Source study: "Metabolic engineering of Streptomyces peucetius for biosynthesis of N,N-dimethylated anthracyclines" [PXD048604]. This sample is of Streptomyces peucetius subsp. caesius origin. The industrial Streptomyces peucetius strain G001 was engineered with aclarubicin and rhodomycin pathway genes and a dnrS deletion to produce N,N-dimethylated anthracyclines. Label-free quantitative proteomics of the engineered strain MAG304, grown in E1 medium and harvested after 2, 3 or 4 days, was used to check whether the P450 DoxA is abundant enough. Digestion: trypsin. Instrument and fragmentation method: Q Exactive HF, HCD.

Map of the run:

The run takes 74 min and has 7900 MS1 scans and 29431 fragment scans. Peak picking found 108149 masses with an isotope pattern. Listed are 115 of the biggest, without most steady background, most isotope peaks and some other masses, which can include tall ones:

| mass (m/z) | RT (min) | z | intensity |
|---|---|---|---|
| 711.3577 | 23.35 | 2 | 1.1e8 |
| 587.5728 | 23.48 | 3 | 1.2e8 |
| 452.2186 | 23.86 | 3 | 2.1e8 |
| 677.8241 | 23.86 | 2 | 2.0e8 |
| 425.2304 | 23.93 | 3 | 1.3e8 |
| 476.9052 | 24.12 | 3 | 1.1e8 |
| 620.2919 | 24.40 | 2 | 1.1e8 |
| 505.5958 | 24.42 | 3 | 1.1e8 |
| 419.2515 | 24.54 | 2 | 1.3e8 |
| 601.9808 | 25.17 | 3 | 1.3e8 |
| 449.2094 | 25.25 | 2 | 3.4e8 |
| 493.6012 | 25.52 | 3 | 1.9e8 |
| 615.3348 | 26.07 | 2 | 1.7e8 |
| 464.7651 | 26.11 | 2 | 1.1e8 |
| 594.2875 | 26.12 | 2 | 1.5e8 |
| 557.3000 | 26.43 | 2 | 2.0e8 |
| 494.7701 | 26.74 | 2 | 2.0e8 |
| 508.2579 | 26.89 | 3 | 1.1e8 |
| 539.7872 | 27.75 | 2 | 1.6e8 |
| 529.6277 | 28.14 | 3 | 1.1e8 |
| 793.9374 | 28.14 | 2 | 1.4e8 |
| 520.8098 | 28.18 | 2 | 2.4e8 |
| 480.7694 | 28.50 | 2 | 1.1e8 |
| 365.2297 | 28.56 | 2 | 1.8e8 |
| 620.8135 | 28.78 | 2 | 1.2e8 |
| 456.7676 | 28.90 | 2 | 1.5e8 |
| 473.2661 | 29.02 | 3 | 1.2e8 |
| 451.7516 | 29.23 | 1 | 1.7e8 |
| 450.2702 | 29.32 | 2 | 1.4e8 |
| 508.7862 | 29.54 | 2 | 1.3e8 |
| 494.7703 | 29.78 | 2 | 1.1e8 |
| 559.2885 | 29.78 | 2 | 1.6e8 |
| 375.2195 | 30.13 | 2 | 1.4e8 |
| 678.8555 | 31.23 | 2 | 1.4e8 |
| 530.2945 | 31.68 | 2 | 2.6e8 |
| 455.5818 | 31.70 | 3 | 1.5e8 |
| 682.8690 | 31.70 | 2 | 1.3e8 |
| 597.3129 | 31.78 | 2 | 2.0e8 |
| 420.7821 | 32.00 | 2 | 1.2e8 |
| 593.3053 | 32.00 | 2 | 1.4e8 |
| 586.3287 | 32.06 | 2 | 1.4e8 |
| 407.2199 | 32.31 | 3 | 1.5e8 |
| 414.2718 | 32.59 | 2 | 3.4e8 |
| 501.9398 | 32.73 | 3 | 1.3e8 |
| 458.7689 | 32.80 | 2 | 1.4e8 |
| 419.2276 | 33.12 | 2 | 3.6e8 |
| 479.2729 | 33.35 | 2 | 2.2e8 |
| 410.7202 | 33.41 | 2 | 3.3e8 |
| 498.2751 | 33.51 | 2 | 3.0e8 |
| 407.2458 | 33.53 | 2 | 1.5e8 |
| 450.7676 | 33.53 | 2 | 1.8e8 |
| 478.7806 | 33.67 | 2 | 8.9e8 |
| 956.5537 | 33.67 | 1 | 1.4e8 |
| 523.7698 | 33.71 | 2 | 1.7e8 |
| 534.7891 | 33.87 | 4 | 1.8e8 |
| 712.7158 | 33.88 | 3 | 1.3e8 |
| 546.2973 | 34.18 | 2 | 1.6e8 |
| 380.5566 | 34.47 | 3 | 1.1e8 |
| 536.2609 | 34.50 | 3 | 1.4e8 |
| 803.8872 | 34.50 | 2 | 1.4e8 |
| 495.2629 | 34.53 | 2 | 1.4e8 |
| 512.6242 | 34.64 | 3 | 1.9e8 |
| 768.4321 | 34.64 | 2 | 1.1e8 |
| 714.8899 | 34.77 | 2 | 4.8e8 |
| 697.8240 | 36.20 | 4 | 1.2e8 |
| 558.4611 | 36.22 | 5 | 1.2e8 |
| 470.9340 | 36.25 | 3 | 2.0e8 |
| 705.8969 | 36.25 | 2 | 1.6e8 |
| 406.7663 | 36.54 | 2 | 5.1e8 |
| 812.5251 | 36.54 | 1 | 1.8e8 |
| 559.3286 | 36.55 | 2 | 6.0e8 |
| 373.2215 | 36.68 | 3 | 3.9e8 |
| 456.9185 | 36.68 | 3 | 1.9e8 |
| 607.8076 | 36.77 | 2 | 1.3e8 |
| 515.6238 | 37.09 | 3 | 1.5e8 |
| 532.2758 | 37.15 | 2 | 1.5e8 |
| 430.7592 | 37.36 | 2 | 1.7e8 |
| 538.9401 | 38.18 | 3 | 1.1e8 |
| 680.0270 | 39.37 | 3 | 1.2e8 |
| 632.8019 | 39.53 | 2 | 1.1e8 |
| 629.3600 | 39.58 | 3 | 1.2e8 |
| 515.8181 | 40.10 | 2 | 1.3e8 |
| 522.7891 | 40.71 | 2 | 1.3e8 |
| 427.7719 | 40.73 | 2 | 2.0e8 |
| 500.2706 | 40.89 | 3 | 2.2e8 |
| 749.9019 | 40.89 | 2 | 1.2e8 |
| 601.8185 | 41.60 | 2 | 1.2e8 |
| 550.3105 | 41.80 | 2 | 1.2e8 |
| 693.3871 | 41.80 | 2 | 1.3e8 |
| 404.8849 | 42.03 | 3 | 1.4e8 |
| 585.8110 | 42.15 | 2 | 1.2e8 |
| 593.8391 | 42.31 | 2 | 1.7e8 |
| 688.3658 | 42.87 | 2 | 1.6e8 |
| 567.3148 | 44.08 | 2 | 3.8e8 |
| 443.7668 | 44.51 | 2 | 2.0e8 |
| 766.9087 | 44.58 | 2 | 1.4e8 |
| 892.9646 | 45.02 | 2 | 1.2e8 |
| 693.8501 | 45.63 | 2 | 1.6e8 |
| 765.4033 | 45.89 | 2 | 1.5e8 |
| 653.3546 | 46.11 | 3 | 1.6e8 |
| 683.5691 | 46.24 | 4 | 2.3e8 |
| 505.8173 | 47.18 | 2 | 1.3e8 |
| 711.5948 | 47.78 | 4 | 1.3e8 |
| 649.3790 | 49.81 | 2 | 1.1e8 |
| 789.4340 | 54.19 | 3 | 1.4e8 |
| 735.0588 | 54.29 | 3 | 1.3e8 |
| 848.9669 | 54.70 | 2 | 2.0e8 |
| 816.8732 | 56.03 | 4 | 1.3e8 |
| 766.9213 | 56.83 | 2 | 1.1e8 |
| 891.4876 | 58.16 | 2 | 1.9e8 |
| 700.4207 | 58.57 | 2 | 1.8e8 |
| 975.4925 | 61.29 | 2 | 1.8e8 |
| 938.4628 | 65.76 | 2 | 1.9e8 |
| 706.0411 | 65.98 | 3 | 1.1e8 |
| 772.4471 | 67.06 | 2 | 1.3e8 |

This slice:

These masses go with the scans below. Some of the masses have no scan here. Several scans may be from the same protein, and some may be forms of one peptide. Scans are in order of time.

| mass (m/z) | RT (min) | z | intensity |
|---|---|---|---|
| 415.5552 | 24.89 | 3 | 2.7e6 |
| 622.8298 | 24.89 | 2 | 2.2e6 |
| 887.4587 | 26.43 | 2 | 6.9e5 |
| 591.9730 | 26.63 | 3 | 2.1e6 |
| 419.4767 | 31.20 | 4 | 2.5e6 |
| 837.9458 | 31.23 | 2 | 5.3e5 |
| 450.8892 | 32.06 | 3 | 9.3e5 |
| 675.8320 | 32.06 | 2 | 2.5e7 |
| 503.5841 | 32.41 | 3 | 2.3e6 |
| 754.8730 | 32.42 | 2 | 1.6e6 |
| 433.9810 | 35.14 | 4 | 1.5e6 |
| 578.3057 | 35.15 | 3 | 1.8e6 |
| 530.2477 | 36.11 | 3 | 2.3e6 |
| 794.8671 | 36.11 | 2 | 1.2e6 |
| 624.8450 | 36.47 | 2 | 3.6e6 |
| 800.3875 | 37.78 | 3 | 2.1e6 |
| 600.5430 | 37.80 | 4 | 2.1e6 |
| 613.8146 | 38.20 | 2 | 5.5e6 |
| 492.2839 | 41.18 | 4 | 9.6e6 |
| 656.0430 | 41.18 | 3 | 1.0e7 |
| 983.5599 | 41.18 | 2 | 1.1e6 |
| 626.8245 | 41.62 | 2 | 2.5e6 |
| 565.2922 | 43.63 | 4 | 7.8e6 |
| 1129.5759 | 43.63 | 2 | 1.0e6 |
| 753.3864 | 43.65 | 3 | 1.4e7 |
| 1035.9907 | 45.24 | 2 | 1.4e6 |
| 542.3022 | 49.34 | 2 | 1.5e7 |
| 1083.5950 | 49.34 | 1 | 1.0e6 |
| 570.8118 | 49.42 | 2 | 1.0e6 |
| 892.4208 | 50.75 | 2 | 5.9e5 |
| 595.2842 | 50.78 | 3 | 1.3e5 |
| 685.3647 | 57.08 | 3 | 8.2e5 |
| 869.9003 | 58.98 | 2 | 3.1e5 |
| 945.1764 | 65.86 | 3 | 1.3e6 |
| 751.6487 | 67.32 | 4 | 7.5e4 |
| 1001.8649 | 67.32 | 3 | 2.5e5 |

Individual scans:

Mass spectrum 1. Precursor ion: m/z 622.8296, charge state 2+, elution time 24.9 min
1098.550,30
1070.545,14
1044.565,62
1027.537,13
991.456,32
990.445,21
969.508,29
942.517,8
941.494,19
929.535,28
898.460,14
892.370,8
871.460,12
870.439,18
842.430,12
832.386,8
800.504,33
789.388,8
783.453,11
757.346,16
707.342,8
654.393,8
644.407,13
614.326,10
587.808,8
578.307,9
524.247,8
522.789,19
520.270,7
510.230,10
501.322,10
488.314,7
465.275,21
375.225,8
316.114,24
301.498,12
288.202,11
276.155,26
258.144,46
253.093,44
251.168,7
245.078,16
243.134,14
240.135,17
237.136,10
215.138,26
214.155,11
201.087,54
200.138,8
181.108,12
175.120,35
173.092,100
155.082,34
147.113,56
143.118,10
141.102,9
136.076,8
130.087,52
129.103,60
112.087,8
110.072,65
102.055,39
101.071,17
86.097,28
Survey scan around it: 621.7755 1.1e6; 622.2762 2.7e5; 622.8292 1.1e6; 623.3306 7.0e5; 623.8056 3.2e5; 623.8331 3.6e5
Peak assignments:
147.113: y1 +K
276.155: y2 +E
375.225: y3 +V
488.314: y4 +I
644.407: y5 +R
800.504: y7 +GV
929.535: y8 +E
465.275: y8(2+)
1044.565: y9 +D
522.789: y9(2+)
201.087: b2 +AE
316.114: b3 +D
757.346: b7
870.439: b8 +I
969.508: b9 +V
1098.550: b10 +E
129.103: y1-18
130.087: y1-17
258.144: y2-18
1027.537: y9-17
578.307: y10-18(2+)
173.092: a2
1070.545: a10
614.326: precursor-17(2+)
245.078: internal ED
86.097: imm. L/I
102.055: imm. E
112.087: imm. R-17
Assignment: AEDEGVRIVEK
Assignment confidence: firm
Lower-ranked matches: -

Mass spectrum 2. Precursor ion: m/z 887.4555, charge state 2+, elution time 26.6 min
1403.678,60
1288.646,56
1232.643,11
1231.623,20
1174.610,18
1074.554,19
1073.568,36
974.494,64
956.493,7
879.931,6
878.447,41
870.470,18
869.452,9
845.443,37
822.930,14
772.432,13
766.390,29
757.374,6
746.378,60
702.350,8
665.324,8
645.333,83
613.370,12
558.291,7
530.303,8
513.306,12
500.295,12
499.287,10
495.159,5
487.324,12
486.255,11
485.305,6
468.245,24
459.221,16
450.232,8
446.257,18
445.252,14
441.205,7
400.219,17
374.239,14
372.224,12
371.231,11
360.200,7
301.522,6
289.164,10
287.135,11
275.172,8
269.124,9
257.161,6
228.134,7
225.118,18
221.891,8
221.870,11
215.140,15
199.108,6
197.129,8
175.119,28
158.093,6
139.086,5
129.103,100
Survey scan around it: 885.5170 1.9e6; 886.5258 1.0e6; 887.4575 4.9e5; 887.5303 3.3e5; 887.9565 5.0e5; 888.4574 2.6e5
Peak assignments:
175.119: y1 +R
289.164: y3 +GG
360.200: y4 +A
645.333: y7 +PTS
746.378: y8 +T
845.443: y9 +V
974.494: y10 +E
1073.568: y11 +V
1174.610: y12 +T
1231.623: y13 +G
1288.646: y14 +G
1403.678: y15 +D
702.350: y15(2+)
766.390: y16(2+) +K
822.930: y17(2+) +L
371.231: b3 +ELK
486.255: b4 +D
158.093: y1-17
956.493: y10-18
757.374: y16-18(2+)
468.245: b4-18
215.140: a2
878.447: precursor-18(2+)
199.108: internal TP
Assignment: ELKDGGTVEVTPTSAGGR
Assignment confidence: firm
Lower-ranked matches: -
From: ROK family transcriptional regulator (OGH68_29055, A0ABY6IDM1)

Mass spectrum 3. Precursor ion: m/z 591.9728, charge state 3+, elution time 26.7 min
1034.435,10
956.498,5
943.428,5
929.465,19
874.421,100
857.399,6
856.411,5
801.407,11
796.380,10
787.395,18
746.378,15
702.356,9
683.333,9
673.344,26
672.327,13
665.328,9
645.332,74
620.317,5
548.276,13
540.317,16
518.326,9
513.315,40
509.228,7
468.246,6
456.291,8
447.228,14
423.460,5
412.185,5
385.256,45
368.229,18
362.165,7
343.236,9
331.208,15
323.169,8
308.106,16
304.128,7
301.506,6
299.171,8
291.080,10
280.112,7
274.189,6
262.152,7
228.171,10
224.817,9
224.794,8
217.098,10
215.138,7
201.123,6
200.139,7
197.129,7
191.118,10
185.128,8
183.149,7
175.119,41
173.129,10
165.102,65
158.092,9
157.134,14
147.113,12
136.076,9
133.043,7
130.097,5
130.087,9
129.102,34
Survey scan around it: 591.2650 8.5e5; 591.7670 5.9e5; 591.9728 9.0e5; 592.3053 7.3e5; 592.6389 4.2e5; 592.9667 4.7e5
The same neutral mass as scan 2, in a different charge state and at about the same time. Recurring here: scan 2's y1, y7 and y8.
Peak assignments:
175.119: y1 +R
447.228: y5
548.276: y6 +T
645.332: y7 +P
323.169: y7(2+)
746.378: y8 +T
929.465: b9
158.092: y1-17
468.246: b4-18
683.333: b7-18
215.138: a2
343.236: a3
Assignment: ELKDGGTVEVTPTSAGGR
Assignment confidence: good
Lower-ranked matches: -
From: ROK family transcriptional regulator (OGH68_29055, A0ABY6IDM1)

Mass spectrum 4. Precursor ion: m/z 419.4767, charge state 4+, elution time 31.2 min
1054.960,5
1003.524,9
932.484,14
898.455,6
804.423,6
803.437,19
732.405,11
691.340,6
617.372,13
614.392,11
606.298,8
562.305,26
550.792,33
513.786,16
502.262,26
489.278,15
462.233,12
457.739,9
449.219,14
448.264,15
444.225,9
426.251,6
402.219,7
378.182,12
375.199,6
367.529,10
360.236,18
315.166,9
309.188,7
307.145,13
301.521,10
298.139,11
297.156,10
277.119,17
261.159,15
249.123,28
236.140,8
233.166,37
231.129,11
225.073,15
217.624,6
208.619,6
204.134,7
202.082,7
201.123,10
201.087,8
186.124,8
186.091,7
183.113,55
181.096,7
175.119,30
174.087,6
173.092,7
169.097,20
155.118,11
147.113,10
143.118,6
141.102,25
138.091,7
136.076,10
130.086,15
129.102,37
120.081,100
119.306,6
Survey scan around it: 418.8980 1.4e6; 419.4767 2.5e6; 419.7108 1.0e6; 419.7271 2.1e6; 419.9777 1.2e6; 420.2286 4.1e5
Peak assignments:
175.119: y1 +R
360.236: y3 +GK
489.278: y4 +E
617.372: y5 +K
309.188: y5(2+)
732.405: y6 +D
803.437: y7 +A
402.219: y7(2+)
932.484: y8 +E
1003.524: y9 +A
502.262: y9(2+)
550.792: y10(2+) +P
367.529: y10(3+)
261.159: b2 +FL
375.199: b3 +N
462.233: b4 +S
236.140: y4-18(2+)
457.739: y8-18(2+)
444.225: b4-18
233.166: a2
141.102: internal PA-28
169.097: internal PA
173.092: internal AE-28
174.087: internal NS-28
183.113: internal SL-18
186.124: internal GK
201.087: internal AE
201.123: internal SL
202.082: internal NS
297.156: internal LNS-18
298.139: internal PAE
315.166: internal LNS
120.081: imm. F
Assignment: FLNSLPAEADKEGKR
Assignment confidence: firm
Lower-ranked matches: -

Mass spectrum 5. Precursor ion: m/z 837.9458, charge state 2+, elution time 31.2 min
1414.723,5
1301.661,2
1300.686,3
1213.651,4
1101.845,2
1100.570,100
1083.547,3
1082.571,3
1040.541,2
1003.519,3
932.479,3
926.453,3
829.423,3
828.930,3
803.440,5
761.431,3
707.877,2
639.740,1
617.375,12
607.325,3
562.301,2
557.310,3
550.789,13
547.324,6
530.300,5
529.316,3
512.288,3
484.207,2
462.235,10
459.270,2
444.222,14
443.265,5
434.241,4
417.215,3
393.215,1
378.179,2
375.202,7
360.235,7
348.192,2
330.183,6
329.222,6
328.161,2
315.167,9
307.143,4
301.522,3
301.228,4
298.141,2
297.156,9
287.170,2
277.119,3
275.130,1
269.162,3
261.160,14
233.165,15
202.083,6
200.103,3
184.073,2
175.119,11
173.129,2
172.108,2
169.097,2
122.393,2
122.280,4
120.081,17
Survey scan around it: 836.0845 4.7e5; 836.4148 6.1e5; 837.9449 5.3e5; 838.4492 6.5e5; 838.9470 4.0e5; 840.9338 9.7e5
Same neutral mass as scan 4, at another charge and at about the same time. The peaks in common include scan 4's b4, y1, y3, y5, y7, y8, y9 and y10(2+).
Peak assignments:
175.119: y1 +R
360.235: y3 +GK
617.375: y5 +KE
803.440: y7 +AD
932.479: y8 +E
1003.519: y9 +A
1100.570: y10 +P
550.789: y10(2+)
1213.651: y11 +L
607.325: y11(2+)
1300.686: y12 +S
1414.723: y13 +N
707.877: y13(2+)
261.160: b2 +FL
375.202: b3 +N
462.235: b4 +S
393.215: y7-18(2+)
1082.571: y10-18
1083.547: y10-17
444.222: b4-18
557.310: b5-18
926.453: b9-17
233.165: a2
434.241: a4
828.930: precursor-18(2+)
829.423: precursor-17(2+)
169.097: internal PA
184.073: internal NS-18
202.083: internal NS
297.156: internal LNS-18
298.141: internal PAE
315.167: internal LNS
443.265: internal KEGK
484.207: internal PAEAD
120.081: imm. F
Assignment: FLNSLPAEADKEGKR
Assignment confidence: firm
Lower-ranked matches: -

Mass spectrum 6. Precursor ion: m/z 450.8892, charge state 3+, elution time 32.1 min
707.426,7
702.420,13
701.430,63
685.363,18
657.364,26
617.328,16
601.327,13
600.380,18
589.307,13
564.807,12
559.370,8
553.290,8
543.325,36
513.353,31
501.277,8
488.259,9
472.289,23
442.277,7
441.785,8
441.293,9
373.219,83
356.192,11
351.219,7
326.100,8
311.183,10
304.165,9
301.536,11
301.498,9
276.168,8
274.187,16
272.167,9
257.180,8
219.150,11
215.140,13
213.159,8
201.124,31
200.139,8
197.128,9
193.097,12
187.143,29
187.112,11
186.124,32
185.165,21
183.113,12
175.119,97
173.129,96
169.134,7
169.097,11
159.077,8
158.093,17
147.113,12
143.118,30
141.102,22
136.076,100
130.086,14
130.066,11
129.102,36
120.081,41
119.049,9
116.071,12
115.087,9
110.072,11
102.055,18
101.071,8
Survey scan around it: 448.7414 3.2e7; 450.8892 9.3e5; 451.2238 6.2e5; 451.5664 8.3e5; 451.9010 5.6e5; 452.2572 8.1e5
Peak assignments:
175.119: y1 +R
276.168: y2 +T
373.219: y3 +P
187.112: y3(2+)
472.289: y4 +V
601.327: y5 +E
215.140: b2 +TL
158.093: y1-17
356.192: y3-17
197.128: b2-18
187.143: a2
102.055: imm. E
136.076: imm. Y
Assignment: TLEGEGYEVPTR
Assignment confidence: firm
Lower-ranked matches: -

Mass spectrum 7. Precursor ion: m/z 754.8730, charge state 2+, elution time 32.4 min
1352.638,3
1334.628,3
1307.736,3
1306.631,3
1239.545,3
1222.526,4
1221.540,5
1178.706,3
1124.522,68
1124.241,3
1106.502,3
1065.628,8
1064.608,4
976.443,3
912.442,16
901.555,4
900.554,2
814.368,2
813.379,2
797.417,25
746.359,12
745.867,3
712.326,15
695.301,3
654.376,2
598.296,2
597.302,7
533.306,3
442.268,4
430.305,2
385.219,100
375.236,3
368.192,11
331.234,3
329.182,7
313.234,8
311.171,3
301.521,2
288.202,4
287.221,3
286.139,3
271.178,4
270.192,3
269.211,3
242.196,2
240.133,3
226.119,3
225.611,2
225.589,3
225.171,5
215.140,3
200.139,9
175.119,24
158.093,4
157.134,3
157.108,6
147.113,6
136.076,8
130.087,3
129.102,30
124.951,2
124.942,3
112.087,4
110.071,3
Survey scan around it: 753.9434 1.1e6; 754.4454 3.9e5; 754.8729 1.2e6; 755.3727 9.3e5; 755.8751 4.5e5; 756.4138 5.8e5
Peak assignments:
175.119: y1 +R
288.202: y2 +L
533.306: y5 +SSA
797.417: y7 +TY
912.442: y8 +D
1124.522: y10 +PD
1239.545: y11 +D
1352.638: y12 +L
270.192: b2 +RL
385.219: b3 +D
597.302: b5 +PD
712.326: b6 +D
813.379: b7 +T
976.443: b8 +Y
1221.540: b11 +SSA
1334.628: b12 +L
157.108: y1-18
158.093: y1-17
271.178: y2-17
1106.502: y10-18
1222.526: y11-17
368.192: b3-17
695.301: b6-17
242.196: a2
1306.631: a12
745.867: precursor-18(2+)
746.359: precursor-17(2+)
112.087: imm. R-17
136.076: imm. Y
Assignment: RLDPDDTYSSALR
Assignment confidence: firm
Lower-ranked matches: -

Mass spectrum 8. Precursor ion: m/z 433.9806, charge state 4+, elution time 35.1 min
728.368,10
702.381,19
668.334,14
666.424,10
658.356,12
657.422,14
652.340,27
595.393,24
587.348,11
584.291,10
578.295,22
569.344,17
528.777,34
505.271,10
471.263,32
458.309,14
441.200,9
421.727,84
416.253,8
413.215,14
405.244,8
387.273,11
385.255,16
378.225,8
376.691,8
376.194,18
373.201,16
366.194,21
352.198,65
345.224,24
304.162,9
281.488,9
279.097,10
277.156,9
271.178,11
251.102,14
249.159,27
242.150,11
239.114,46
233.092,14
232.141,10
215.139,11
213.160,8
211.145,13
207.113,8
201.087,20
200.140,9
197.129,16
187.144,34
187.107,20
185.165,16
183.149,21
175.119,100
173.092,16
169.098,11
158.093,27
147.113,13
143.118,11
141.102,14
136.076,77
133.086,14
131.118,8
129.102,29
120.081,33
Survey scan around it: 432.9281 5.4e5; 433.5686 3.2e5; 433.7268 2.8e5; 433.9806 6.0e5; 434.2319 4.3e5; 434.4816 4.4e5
Peak assignments:
175.119: y1 +R
373.201: y6(2+)
421.727: y7(2+) +P
281.488: y7(3+)
471.263: y8(2+) +V
528.777: y9(2+) +D
239.114: b2 +TH
352.198: b3 +L
578.295: b5 +PE
158.093: y1-17
728.368: y6-17
413.215: y7-17(2+)
441.200: internal PEVD
668.334: internal PAERVD
Assignment: THLPEVDVPAERVDR
Assignment confidence: firm
Lower-ranked matches: -

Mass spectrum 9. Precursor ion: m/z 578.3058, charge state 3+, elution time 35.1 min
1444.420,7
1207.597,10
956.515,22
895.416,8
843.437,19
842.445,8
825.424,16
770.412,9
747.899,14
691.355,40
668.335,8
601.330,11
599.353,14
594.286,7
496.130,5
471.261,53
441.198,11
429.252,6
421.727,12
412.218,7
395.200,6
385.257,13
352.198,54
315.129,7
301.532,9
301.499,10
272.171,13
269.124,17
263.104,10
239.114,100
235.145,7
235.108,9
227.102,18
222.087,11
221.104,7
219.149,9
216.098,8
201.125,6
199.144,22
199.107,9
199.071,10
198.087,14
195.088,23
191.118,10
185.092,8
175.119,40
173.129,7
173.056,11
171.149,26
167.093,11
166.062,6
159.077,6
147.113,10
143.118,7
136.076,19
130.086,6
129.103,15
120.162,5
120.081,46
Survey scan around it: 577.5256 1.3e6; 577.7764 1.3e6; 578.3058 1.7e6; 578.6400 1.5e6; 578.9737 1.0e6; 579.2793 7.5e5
Same neutral mass as scan 8, at another charge and at about the same time. Recurring here: that scan's b2, b3, y1, y7(2+) and y8(2+).
Peak assignments:
175.119: y1 +R
842.445: y7
421.727: y7(2+)
471.261: y8(2+) +V
691.355: y12(2+)
747.899: y13(2+) +L
239.114: b2 +TH
352.198: b3 +L
825.424: y7-17
221.104: b2-18
441.198: internal PEVD
668.335: internal PAERVD
Assignment: THLPEVDVPAERVDR
Assignment confidence: good
Lower-ranked matches: -

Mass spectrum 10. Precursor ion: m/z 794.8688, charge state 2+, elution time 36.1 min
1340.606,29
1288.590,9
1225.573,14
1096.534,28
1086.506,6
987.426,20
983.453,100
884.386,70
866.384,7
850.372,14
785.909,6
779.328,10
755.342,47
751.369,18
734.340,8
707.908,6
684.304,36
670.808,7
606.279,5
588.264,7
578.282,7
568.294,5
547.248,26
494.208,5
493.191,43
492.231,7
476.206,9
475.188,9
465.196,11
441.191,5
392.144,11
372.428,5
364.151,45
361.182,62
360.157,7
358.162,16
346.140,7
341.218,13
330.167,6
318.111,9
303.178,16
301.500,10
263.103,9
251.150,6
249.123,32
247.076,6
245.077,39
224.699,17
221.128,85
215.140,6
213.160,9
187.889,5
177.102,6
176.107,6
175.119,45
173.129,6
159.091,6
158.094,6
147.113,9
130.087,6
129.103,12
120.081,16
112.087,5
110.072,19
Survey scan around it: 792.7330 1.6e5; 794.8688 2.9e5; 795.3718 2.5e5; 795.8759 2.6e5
Peak assignments:
175.119: y1 +R
361.182: y3 +GE
476.206: y4 +D
547.248: y5 +A
684.304: y6 +H
755.342: y7 +A
884.386: y8 +E
983.453: y9 +V
492.231: y9(2+)
1096.534: y10 +I
1225.573: y11 +E
1340.606: y12 +D
670.808: y12(2+)
249.123: b2 +TF
364.151: b3 +D
493.191: b4 +E
606.279: b5 +I
158.094: y1-17
866.384: y8-18
346.140: b3-18
475.188: b4-18
588.264: b5-18
221.128: a2
465.196: a4
578.282: a5
213.160: internal IV
245.077: internal DE
263.103: internal FD
358.162: internal DEI
392.144: internal FDE
110.072: imm. H
112.087: imm. R-17
120.081: imm. F
Assignment: TFDEIVEAHADGER
Assignment confidence: firm
Lower-ranked matches: -

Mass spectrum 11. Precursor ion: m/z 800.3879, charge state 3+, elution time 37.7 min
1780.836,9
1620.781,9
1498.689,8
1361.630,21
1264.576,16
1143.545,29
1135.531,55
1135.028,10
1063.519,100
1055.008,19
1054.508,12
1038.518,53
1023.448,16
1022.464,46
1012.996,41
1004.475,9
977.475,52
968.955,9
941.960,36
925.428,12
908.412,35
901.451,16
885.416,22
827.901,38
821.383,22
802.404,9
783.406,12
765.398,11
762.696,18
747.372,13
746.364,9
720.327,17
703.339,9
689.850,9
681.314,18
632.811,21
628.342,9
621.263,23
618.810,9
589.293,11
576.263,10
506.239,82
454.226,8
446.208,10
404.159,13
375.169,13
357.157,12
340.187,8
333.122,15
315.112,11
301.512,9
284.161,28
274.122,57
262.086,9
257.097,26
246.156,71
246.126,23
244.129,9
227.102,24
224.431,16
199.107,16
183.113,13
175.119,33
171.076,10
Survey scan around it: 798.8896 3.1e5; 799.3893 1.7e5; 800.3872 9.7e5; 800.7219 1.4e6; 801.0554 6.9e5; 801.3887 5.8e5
Peak assignments:
175.119: y1 +R
246.156: y2 +A
506.239: y4 +ME
621.263: y5 +D
720.327: y6 +V
821.383: y7 +T
908.412: y8 +S
1022.464: y9 +N
1135.531: y10 +L
1264.576: y11 +E
1361.630: y12 +P
681.314: y12(2+)
1498.689: y13 +H
827.901: y14(2+) +R
885.416: y15(2+) +D
941.960: y16(2+) +L
977.475: y17(2+) +A
1063.519: y19(2+) +TA
1143.545: y20(2+) +C[Carbamidomethyl]
762.696: y20(3+)
274.122: b2 +IC[Carbamidomethyl]
375.169: b3 +T
446.208: b4 +A
901.451: b8
1038.518: b9 +H
632.811: b11(2+) +PE
746.364: b13(2+) +LN
1012.996: b18(2+)
968.955: y17-17(2+)
1054.508: y19-18(2+)
1055.008: y19-17(2+)
1135.028: y20-17(2+)
357.157: b3-18
1004.475: b18-17(2+)
246.126: a2
199.107: internal PE-28
227.102: internal PE
244.129: internal TAA
262.086: internal C[Carbamidomethyl]T
315.112: internal C[Carbamidomethyl]TA-18
333.122: internal C[Carbamidomethyl]TA
340.187: internal PEL
404.159: internal C[Carbamidomethyl]TAA
454.226: internal PELN
Assignment: IC[Carbamidomethyl]TAALDRHPELNSTVDMEAR
Assignment confidence: firm
Lower-ranked matches: -

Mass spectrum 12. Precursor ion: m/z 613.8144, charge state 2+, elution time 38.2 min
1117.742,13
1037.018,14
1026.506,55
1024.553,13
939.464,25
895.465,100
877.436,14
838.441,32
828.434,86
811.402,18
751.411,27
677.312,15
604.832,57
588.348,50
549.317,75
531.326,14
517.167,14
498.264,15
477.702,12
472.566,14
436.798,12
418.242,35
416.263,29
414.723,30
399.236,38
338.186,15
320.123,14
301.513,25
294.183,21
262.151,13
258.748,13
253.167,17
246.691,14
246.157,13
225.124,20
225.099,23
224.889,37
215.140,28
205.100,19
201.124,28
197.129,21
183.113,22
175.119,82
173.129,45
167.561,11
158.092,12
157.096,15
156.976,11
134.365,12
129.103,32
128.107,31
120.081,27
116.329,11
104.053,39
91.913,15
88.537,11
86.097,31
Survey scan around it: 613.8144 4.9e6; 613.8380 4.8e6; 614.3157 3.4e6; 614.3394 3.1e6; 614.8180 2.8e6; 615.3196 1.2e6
Peak assignments:
175.119: y1 +R
262.151: y2 +S
418.242: y4 +GV
531.326: y5 +I
588.348: y6 +G
751.411: y7 +Y
838.441: y8 +S
895.465: y9 +G
1026.506: y10 +M
201.124: b2 +VT
158.092: y1-17
183.113: b2-18
173.129: a2
86.097: imm. L/I
104.053: imm. M
Assignment: VTMGSYGIGVSR
Assignment confidence: firm
Lower-ranked matches: -
Looks chimeric with: ELRPWEAGIR [z=2] - b3 399.236, y4 416.263, y7 828.434, b8 939.464

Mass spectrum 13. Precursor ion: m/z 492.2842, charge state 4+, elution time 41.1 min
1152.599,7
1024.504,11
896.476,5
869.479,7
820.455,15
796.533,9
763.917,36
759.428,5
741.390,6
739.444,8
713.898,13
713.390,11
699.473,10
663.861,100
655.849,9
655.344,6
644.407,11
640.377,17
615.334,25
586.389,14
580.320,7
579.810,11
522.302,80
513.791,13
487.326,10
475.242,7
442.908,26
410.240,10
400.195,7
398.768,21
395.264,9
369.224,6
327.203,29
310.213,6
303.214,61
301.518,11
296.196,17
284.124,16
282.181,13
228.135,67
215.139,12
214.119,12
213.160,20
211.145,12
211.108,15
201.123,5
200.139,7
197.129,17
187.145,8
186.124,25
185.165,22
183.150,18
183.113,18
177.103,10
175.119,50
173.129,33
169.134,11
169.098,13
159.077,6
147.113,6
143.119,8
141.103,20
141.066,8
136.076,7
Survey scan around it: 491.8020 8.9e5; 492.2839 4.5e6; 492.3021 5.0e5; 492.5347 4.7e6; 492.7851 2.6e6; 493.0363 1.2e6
Peak assignments:
175.119: y1 +R
303.214: y2 +K
644.407: y5 +VLE
759.428: y6 +D
522.302: y8(2+) +QR
579.810: y9(2+) +D
615.334: y10(2+) +A
663.861: y11(2+) +P
442.908: y11(3+)
713.390: y12(2+) +V
763.917: y13(2+) +T
820.455: y14(2+) +L
580.320: y15(3+) +V
228.135: b2 +IN
327.203: b3 +V
513.791: y8-17(2+)
655.344: y11-17(2+)
211.108: b2-17
200.139: a2
141.103: internal PA-28
169.098: internal PA
169.134: internal VP-28
173.129: internal TV-28
183.113: internal TV-18
185.165: internal VL-28
186.124: internal NV-28
187.145: internal LT-28
197.129: internal VP
201.123: internal TV
213.160: internal VL
214.119: internal NV
215.139: internal LT
284.124: internal PAD
400.195: internal DQR
655.849: y11-17(2+)+i
713.898: y12(2+)+i
Assignment: INVLTVPADQRDVLEKR
Assignment confidence: firm
Lower-ranked matches: -

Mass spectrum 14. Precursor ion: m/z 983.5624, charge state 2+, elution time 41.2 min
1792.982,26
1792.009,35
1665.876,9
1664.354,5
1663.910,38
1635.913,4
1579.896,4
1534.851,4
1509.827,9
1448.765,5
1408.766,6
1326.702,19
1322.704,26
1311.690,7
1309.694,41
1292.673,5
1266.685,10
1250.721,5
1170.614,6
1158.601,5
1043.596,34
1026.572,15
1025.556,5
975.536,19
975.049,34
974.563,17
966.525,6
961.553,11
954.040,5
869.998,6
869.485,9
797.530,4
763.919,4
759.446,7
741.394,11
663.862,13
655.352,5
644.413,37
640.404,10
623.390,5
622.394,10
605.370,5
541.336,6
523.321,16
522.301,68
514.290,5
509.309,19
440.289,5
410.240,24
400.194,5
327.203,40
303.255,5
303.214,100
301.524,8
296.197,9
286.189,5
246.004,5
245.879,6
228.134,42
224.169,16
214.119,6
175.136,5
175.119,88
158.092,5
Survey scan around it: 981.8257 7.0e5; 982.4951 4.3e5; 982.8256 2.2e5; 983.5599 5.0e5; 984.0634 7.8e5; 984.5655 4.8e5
Same neutral mass as scan 13, in a different charge state and at about the same time. The peaks in common include that scan's b2, b3, y1, y2, y5, y8(2+), y11(2+) and y13(2+).
Peak assignments:
175.119: y1 +R
303.214: y2 +K
644.413: y5 +VLE
759.446: y6 +D
1043.596: y8 +QR
522.301: y8(2+)
1326.702: y11 +PAD
663.862: y11(2+)
763.919: y13(2+) +TV
869.998: y15(2+) +VL
228.134: b2 +IN
327.203: b3 +V
440.289: b4 +L
541.336: b5 +T
640.404: b6 +V
1322.704: b12
1534.851: b14 +VL
1663.910: b15 +E
1792.009: b16 +K
158.092: y1-17
286.189: y2-17
1026.572: y8-17
1309.694: y11-17
655.352: y11-17(2+)
1408.766: y12-17
1509.827: y13-17
523.321: b5-18
622.394: b6-18
1635.913: a15
974.563: precursor-18(2+)
975.049: precursor-17(2+)
214.119: internal NV
400.194: internal DQR
Assignment: INVLTVPADQRDVLEKR
Assignment confidence: firm
Lower-ranked matches: -

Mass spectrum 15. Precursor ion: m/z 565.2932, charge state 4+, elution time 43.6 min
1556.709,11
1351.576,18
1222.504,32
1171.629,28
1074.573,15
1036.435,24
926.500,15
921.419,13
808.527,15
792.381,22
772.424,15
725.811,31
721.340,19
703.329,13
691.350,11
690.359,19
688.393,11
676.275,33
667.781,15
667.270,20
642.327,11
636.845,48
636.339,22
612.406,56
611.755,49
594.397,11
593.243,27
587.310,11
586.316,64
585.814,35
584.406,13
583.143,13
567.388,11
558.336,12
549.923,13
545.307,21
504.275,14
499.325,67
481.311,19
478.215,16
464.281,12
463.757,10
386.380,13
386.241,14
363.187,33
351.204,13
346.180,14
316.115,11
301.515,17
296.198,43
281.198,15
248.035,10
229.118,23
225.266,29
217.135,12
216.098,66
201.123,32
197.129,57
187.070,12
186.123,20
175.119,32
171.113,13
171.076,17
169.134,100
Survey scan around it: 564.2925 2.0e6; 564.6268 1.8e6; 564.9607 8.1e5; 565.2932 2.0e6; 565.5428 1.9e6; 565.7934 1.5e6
Peak assignments:
363.187: y3 +TDK
478.215: y4 +D
593.243: y5 +D
721.340: y6 +K
792.381: y7 +A
921.419: y8 +E
1036.435: y9 +D
1222.504: y11 +GE
611.755: y11(2+)
1351.576: y12 +E
676.275: y12(2+)
725.811: y13(2+) +V
186.123: b2 +GK
386.241: b4 +LS
499.325: b5 +L
612.406: b6 +I
808.527: b8 +PV
703.329: y6-18
667.270: y12-18(2+)
281.198: b3-18
481.311: b5-18
594.397: b6-18
296.198: internal PVV
316.115: internal EGE
Assignment: GKLSLIPVVEGEDEAKDDTDK
Assignment confidence: firm
Lower-ranked matches: -

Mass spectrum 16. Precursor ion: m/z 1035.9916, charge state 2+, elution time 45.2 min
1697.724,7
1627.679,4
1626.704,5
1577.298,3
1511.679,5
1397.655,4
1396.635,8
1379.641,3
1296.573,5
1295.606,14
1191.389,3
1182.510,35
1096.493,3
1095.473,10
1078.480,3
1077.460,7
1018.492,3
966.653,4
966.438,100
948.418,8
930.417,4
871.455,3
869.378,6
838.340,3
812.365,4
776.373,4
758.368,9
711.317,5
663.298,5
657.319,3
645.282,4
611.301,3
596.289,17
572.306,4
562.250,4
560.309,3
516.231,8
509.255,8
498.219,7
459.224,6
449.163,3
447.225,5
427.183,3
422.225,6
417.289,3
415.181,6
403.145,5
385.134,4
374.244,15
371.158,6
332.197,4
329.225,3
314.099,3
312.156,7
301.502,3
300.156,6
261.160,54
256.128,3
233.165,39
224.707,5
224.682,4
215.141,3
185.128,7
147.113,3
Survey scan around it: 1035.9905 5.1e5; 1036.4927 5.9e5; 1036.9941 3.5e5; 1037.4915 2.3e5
Peak assignments:
147.113: y1 +K
422.225: y4 +SST
509.255: y5 +S
596.289: y6 +S
711.317: y7 +D
812.365: y8 +T
869.378: y9 +G
966.438: y10 +P
1095.473: y11 +E
1182.510: y12 +S
1295.606: y13 +L
1396.635: y14 +T
1511.679: y15 +D
1626.704: y16 +D
1697.724: y17 +A
261.160: b2 +LF
374.244: b3 +I
560.309: b5 +AD
776.373: b7 +DT
948.418: y10-18
1077.460: y11-18
657.319: b6-18
758.368: b7-18
871.455: b8-18
233.165: a2
185.128: internal IA
215.141: internal TL
256.128: internal PGT
300.156: internal IAD
332.197: internal FIA
371.158: internal SEPG
403.145: internal ADDT
415.181: internal IADD
447.225: internal FIAD
Assignment: LFIADDTLSEPGTDSSSSTK
Assignment confidence: firm
Lower-ranked matches: -

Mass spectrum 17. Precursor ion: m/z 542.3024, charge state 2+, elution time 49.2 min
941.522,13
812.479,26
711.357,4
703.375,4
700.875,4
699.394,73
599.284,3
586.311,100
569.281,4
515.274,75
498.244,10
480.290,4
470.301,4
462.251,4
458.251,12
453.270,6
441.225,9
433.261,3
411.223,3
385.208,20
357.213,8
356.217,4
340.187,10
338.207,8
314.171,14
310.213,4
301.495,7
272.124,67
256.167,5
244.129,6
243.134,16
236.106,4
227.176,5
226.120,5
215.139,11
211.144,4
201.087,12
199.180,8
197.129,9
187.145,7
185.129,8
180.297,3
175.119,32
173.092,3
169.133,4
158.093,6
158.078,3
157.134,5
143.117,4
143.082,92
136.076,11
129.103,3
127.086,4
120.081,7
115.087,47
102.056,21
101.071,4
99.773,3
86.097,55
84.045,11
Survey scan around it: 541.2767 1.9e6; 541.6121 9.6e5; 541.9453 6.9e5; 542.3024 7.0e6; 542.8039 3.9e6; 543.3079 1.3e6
Peak assignments:
175.119: y1 +R
458.251: y3 +PW
515.274: y4 +G
586.311: y5 +A
699.394: y6 +L
812.479: y7 +L
941.522: y8 +E
143.082: b2 +AA
272.124: b3 +E
385.208: b4 +L
158.093: y1-17
441.225: y3-17
498.244: y4-17
569.281: y5-17
115.087: a2
244.129: a3
357.213: a4
157.134: internal LA-28
173.092: internal AE-28
185.129: internal LA
199.180: internal LL-28
201.087: internal AE
215.139: internal EL-28
226.120: internal AGP
227.176: internal LL
243.134: internal EL
314.171: internal AEL
338.207: internal ELL-18
356.217: internal ELL
84.045: imm. E-18
86.097: imm. L/I
102.056: imm. E
Assignment: AAELLAGPWR
Assignment confidence: firm
Lower-ranked matches: -

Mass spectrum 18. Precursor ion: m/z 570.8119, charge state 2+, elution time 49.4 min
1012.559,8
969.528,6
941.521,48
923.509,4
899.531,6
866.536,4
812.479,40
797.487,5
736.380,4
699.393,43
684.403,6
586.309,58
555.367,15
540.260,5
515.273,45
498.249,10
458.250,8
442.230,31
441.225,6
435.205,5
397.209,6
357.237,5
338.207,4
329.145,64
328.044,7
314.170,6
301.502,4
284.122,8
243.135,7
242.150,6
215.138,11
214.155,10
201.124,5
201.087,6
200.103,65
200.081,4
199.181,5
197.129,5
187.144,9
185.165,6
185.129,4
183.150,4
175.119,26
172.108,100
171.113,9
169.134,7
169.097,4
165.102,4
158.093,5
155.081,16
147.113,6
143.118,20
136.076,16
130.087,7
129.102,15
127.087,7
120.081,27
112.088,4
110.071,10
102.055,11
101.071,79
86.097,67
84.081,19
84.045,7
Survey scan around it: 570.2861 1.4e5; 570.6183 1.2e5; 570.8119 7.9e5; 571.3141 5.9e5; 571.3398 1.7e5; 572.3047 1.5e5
Against scan 17, this peptide measures about 57.02 Da heavier. The peaks in common include that scan's y1, y3, y4, y5, y6, y7 and y8. Moved by the same mass: that scan's b2 to 200.103, b3 to 329.145, b4 to 442.230.
Peak assignments:
175.119: y1 +R
458.250: y3 +PW
515.273: y4 +G
586.309: y5 +A
699.393: y6 +L
812.479: y7 +L
941.521: y8 +E
1012.559: y9 +A
200.103: b2 +[Carbamidomethyl]-AA
329.145: b3 +E
442.230: b4 +L
158.093: y1-17
441.225: y3-17
498.249: y4-17
923.509: y8-18
101.071: a1
172.108: a2
127.087: internal GP-28
155.081: internal GP
185.129: internal LA
201.087: internal AE
215.138: internal EL-28
242.150: internal LAG
243.135: internal EL
314.170: internal AEL
84.045: imm. E-18
86.097: imm. L/I
102.055: imm. E
112.088: imm. R-17
Assignment: [Carbamidomethyl]-AAELLAGPWR
Assignment confidence: good
Lower-ranked matches: -

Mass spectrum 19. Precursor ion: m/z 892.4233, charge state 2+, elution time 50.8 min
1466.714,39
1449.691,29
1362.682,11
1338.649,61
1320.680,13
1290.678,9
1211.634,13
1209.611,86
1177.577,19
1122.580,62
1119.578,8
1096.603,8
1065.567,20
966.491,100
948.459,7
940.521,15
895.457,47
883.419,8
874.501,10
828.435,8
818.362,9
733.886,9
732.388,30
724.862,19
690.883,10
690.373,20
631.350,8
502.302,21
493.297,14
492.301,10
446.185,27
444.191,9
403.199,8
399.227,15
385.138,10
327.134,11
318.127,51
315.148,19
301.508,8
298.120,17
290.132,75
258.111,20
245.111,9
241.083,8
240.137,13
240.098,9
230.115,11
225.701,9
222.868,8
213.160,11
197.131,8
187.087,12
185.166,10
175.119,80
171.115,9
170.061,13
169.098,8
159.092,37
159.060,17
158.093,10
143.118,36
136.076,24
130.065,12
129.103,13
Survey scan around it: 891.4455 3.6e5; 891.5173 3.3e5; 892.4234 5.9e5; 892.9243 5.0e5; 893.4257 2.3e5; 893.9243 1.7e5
Peak assignments:
175.119: y1 +R
502.302: y4 +LVD
631.350: y5 +E
732.388: y6 +T
895.457: y7 +Y
966.491: y8 +A
1065.567: y9 +V
1122.580: y10 +G
1209.611: y11 +S
1338.649: y12 +E
1466.714: y13 +Q
318.127: b2 +MW
446.185: b3 +Q
818.362: b7
158.093: y1-17
1449.691: y13-17
724.862: y13-18(2+)
290.132: a2
883.419: precursor-18(2+)
143.118: internal VA-28
171.115: internal VA
185.166: internal LV-28
213.160: internal LV
230.115: internal QE-28
240.098: internal QE-18
258.111: internal QE
315.148: internal WQ
444.191: internal WQE
136.076: imm. Y
159.092: imm. W
Assignment: MWQESGVAYTELVDR
Assignment confidence: firm
Lower-ranked matches: -

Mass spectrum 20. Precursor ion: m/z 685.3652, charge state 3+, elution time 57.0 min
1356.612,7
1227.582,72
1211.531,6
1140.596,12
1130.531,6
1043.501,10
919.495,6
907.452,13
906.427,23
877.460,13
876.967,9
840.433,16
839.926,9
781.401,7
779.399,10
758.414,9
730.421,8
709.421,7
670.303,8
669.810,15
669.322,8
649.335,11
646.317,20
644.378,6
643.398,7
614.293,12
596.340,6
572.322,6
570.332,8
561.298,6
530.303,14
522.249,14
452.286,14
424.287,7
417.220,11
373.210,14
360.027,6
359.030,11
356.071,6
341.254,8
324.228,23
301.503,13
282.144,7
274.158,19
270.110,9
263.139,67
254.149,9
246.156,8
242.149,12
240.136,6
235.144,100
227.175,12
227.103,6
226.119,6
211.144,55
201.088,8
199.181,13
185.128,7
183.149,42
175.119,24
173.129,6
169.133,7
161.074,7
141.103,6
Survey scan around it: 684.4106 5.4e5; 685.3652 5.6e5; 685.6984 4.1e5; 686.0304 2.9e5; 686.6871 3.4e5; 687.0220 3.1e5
Peak assignments:
175.119: y1 +R
649.335: y5
906.427: y8 +GAE
1043.501: y9 +H
522.249: y9(2+)
1130.531: y10 +S
1227.582: y11 +P
614.293: y11(2+)
839.926: y15(2+)
263.139: b2 +YV
669.322: y12-18(2+)
669.810: y12-17(2+)
235.144: a2
324.228: internal LPL
452.286: internal PLLQ
840.433: y15(2+)+i
Assignment: YVLPLLQPSHGAELTMER
Assignment confidence: good
Lower-ranked matches: -
From: ROK family transcriptional regulator (OGH68_29055, A0ABY6IDM1)

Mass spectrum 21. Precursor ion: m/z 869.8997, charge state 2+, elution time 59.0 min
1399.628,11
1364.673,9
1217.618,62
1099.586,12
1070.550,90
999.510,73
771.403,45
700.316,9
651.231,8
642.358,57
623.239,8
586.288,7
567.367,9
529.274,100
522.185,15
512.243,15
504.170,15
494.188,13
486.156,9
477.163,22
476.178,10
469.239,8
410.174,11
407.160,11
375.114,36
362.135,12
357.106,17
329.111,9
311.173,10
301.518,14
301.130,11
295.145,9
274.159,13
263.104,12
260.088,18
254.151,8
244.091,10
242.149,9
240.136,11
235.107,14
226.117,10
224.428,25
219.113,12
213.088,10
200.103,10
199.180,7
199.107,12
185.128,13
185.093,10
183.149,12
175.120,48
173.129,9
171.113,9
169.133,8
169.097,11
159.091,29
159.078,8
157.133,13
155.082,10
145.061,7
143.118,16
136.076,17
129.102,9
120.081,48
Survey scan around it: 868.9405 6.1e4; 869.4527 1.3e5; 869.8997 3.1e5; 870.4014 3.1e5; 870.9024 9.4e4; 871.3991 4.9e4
Peak assignments:
175.120: y1 +R
529.274: y5
642.358: y6 +L
771.403: y7 +E
999.510: y9 +EV
1070.550: y10 +A
1217.618: y11 +F
145.061: b2 +SG
260.088: b3 +D
375.114: b4 +D
522.185: b5 +F
512.243: y5-17
357.106: b4-18
504.170: b5-18
494.188: a5
155.082: internal PG
219.113: internal FA
226.117: internal PGA
235.107: internal DF-28
263.104: internal DF
295.145: internal FF
410.174: internal DFF
120.081: imm. F
Assignment: SGDDFFAEVELPGAER
Assignment confidence: firm
Lower-ranked matches: -

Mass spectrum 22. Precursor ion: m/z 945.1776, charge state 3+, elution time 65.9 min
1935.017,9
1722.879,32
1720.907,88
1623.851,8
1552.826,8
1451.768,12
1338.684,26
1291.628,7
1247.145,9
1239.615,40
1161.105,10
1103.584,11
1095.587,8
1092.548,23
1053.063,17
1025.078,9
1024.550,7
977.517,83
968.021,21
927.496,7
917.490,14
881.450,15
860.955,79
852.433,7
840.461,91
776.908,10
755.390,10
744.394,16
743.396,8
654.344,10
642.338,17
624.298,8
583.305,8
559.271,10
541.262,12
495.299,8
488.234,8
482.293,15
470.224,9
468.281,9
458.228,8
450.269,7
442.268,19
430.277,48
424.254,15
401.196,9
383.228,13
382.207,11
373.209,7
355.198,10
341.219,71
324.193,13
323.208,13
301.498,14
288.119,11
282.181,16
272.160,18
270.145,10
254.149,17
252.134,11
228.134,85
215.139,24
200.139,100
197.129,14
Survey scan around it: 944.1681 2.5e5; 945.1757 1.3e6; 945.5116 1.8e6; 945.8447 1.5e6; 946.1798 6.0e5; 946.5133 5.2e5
Peak assignments:
430.277: y4
743.396: y7 +TPD
840.461: y8 +P
977.517: y9 +H
1092.548: y10 +D
1239.615: y11 +F
1338.684: y12 +V
1451.768: y13 +L
1552.826: y14 +T
776.908: y14(2+)
1623.851: y15 +A
1720.907: y16 +P
860.955: y16(2+)
917.490: y17(2+) +L
1935.017: y18 +T
968.021: y18(2+)
1024.550: y19(2+) +L
1053.063: y20(2+) +G
1103.584: y21(2+) +T
1161.105: y22(2+) +D
1247.145: y24(2+) +TA
228.134: b2 +NL
341.219: b3 +L
442.268: b4 +T
852.433: y16-17(2+)
323.208: b3-18
324.193: b3-17
424.254: b4-18
495.299: b5-18
1095.587: b11-18
200.139: a2
197.129: internal LT-18
215.139: internal LT
252.134: internal PAT-18
254.149: internal TGL-18
270.145: internal PAT
272.160: internal TGL
282.181: internal LPA
288.119: internal TAD
373.209: internal TGLT
383.228: internal TLPA
Assignment: NLLTADTGLTLPATLVFDHPTPDAIAR
Assignment confidence: firm
Lower-ranked matches: -

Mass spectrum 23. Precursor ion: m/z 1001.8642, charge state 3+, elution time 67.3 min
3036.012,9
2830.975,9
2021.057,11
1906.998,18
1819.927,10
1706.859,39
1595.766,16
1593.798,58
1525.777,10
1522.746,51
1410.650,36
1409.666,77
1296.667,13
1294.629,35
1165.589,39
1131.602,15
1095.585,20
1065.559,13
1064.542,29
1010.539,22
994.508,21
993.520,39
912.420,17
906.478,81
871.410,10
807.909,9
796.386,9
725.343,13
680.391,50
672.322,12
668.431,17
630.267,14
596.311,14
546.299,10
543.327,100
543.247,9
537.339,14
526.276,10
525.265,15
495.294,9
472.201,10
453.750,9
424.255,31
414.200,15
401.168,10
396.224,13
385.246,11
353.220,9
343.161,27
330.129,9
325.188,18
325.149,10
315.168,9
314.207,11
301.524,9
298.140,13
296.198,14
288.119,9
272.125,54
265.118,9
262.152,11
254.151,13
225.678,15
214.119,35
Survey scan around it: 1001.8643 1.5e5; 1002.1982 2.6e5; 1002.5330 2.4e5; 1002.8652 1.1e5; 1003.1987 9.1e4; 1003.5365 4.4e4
Peak assignments:
262.152: y2 +SR
543.327: y5 +PAL
680.391: y6 +H
906.478: y8 +PE
453.750: y8(2+)
993.520: y9 +S
1064.542: y10 +A
1165.589: y11 +T
1294.629: y12 +E
1409.666: y13 +D
1522.746: y14 +I
1593.798: y15 +A
1706.859: y16 +L
1819.927: y17 +L
1906.998: y18 +S
1010.539: y19(2+) +L
1095.585: y21(2+) +GI
214.119: b3 +AAA
343.161: b4 +E
414.200: b5 +A
543.247: b6 +E
630.267: b7 +S
871.410: b10 +LAG
325.149: b4-18
725.343: b8-18
796.386: b9-18
315.168: a4
272.125: internal AAE
288.119: internal AES
296.198: internal ILS-18
314.207: internal ILS
330.129: internal EAE
385.246: internal SLLA
401.168: internal AEAE
Assignment: AAAEAESLAGILSLLAIDETASPEHPALSR
Assignment confidence: firm
Lower-ranked matches: -

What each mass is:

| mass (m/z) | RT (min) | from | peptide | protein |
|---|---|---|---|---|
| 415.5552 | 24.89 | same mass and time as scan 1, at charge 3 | AEDEGVRIVEK | - |
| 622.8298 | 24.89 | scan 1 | AEDEGVRIVEK | - |
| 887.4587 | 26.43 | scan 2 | ELKDGGTVEVTPTSAGGR | ROK family transcriptional regulator (A0ABY6IDM1) |
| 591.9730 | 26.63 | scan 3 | ELKDGGTVEVTPTSAGGR | ROK family transcriptional regulator (A0ABY6IDM1) |
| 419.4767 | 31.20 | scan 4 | FLNSLPAEADKEGKR | - |
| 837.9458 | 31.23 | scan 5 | FLNSLPAEADKEGKR | - |
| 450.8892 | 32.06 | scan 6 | TLEGEGYEVPTR | - |
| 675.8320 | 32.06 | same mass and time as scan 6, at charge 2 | TLEGEGYEVPTR | - |
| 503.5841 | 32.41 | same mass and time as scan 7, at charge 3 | RLDPDDTYSSALR | - |
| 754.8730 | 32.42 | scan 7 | RLDPDDTYSSALR | - |
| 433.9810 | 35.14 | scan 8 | THLPEVDVPAERVDR | - |
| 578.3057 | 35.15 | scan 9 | THLPEVDVPAERVDR | - |
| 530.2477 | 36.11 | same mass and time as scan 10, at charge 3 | TFDEIVEAHADGER | - |
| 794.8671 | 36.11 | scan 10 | TFDEIVEAHADGER | - |
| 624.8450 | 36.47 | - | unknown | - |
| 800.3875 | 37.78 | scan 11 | IC[Carbamidomethyl]TAALDRHPELNSTVDMEAR | - |
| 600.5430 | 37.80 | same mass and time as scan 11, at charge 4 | IC[Carbamidomethyl]TAALDRHPELNSTVDMEAR | - |
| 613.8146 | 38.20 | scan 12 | VTMGSYGIGVSR | - |
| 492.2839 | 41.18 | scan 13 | INVLTVPADQRDVLEKR | - |
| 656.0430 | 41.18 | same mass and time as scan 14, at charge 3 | INVLTVPADQRDVLEKR | - |
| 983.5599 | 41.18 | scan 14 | INVLTVPADQRDVLEKR | - |
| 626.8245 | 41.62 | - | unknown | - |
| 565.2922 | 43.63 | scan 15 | GKLSLIPVVEGEDEAKDDTDK | - |
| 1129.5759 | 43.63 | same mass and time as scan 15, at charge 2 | GKLSLIPVVEGEDEAKDDTDK | - |
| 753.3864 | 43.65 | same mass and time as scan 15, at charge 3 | GKLSLIPVVEGEDEAKDDTDK | - |
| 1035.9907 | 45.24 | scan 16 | LFIADDTLSEPGTDSSSSTK | - |
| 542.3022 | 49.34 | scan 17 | AAELLAGPWR | - |
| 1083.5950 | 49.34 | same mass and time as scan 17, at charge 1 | AAELLAGPWR | - |
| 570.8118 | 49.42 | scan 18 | [Carbamidomethyl]-AAELLAGPWR | - |
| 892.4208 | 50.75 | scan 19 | MWQESGVAYTELVDR | - |
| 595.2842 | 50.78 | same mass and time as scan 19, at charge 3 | MWQESGVAYTELVDR | - |
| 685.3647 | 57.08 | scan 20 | YVLPLLQPSHGAELTMER | ROK family transcriptional regulator (A0ABY6IDM1) |
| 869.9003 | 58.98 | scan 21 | SGDDFFAEVELPGAER | - |
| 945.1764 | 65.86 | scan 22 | NLLTADTGLTLPATLVFDHPTPDAIAR | - |
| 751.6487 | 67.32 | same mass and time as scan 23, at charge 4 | AAAEAESLAGILSLLAIDETASPEHPALSR | - |
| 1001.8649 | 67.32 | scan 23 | AAAEAESLAGILSLLAIDETASPEHPALSR | - |

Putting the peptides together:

- Scans 2, 3 and 20: 2 peptides of ROK family transcriptional regulator (OGH68_29055, A0ABY6IDM1). These scans cover residues 50-67 and 268-285 of its 402 residues.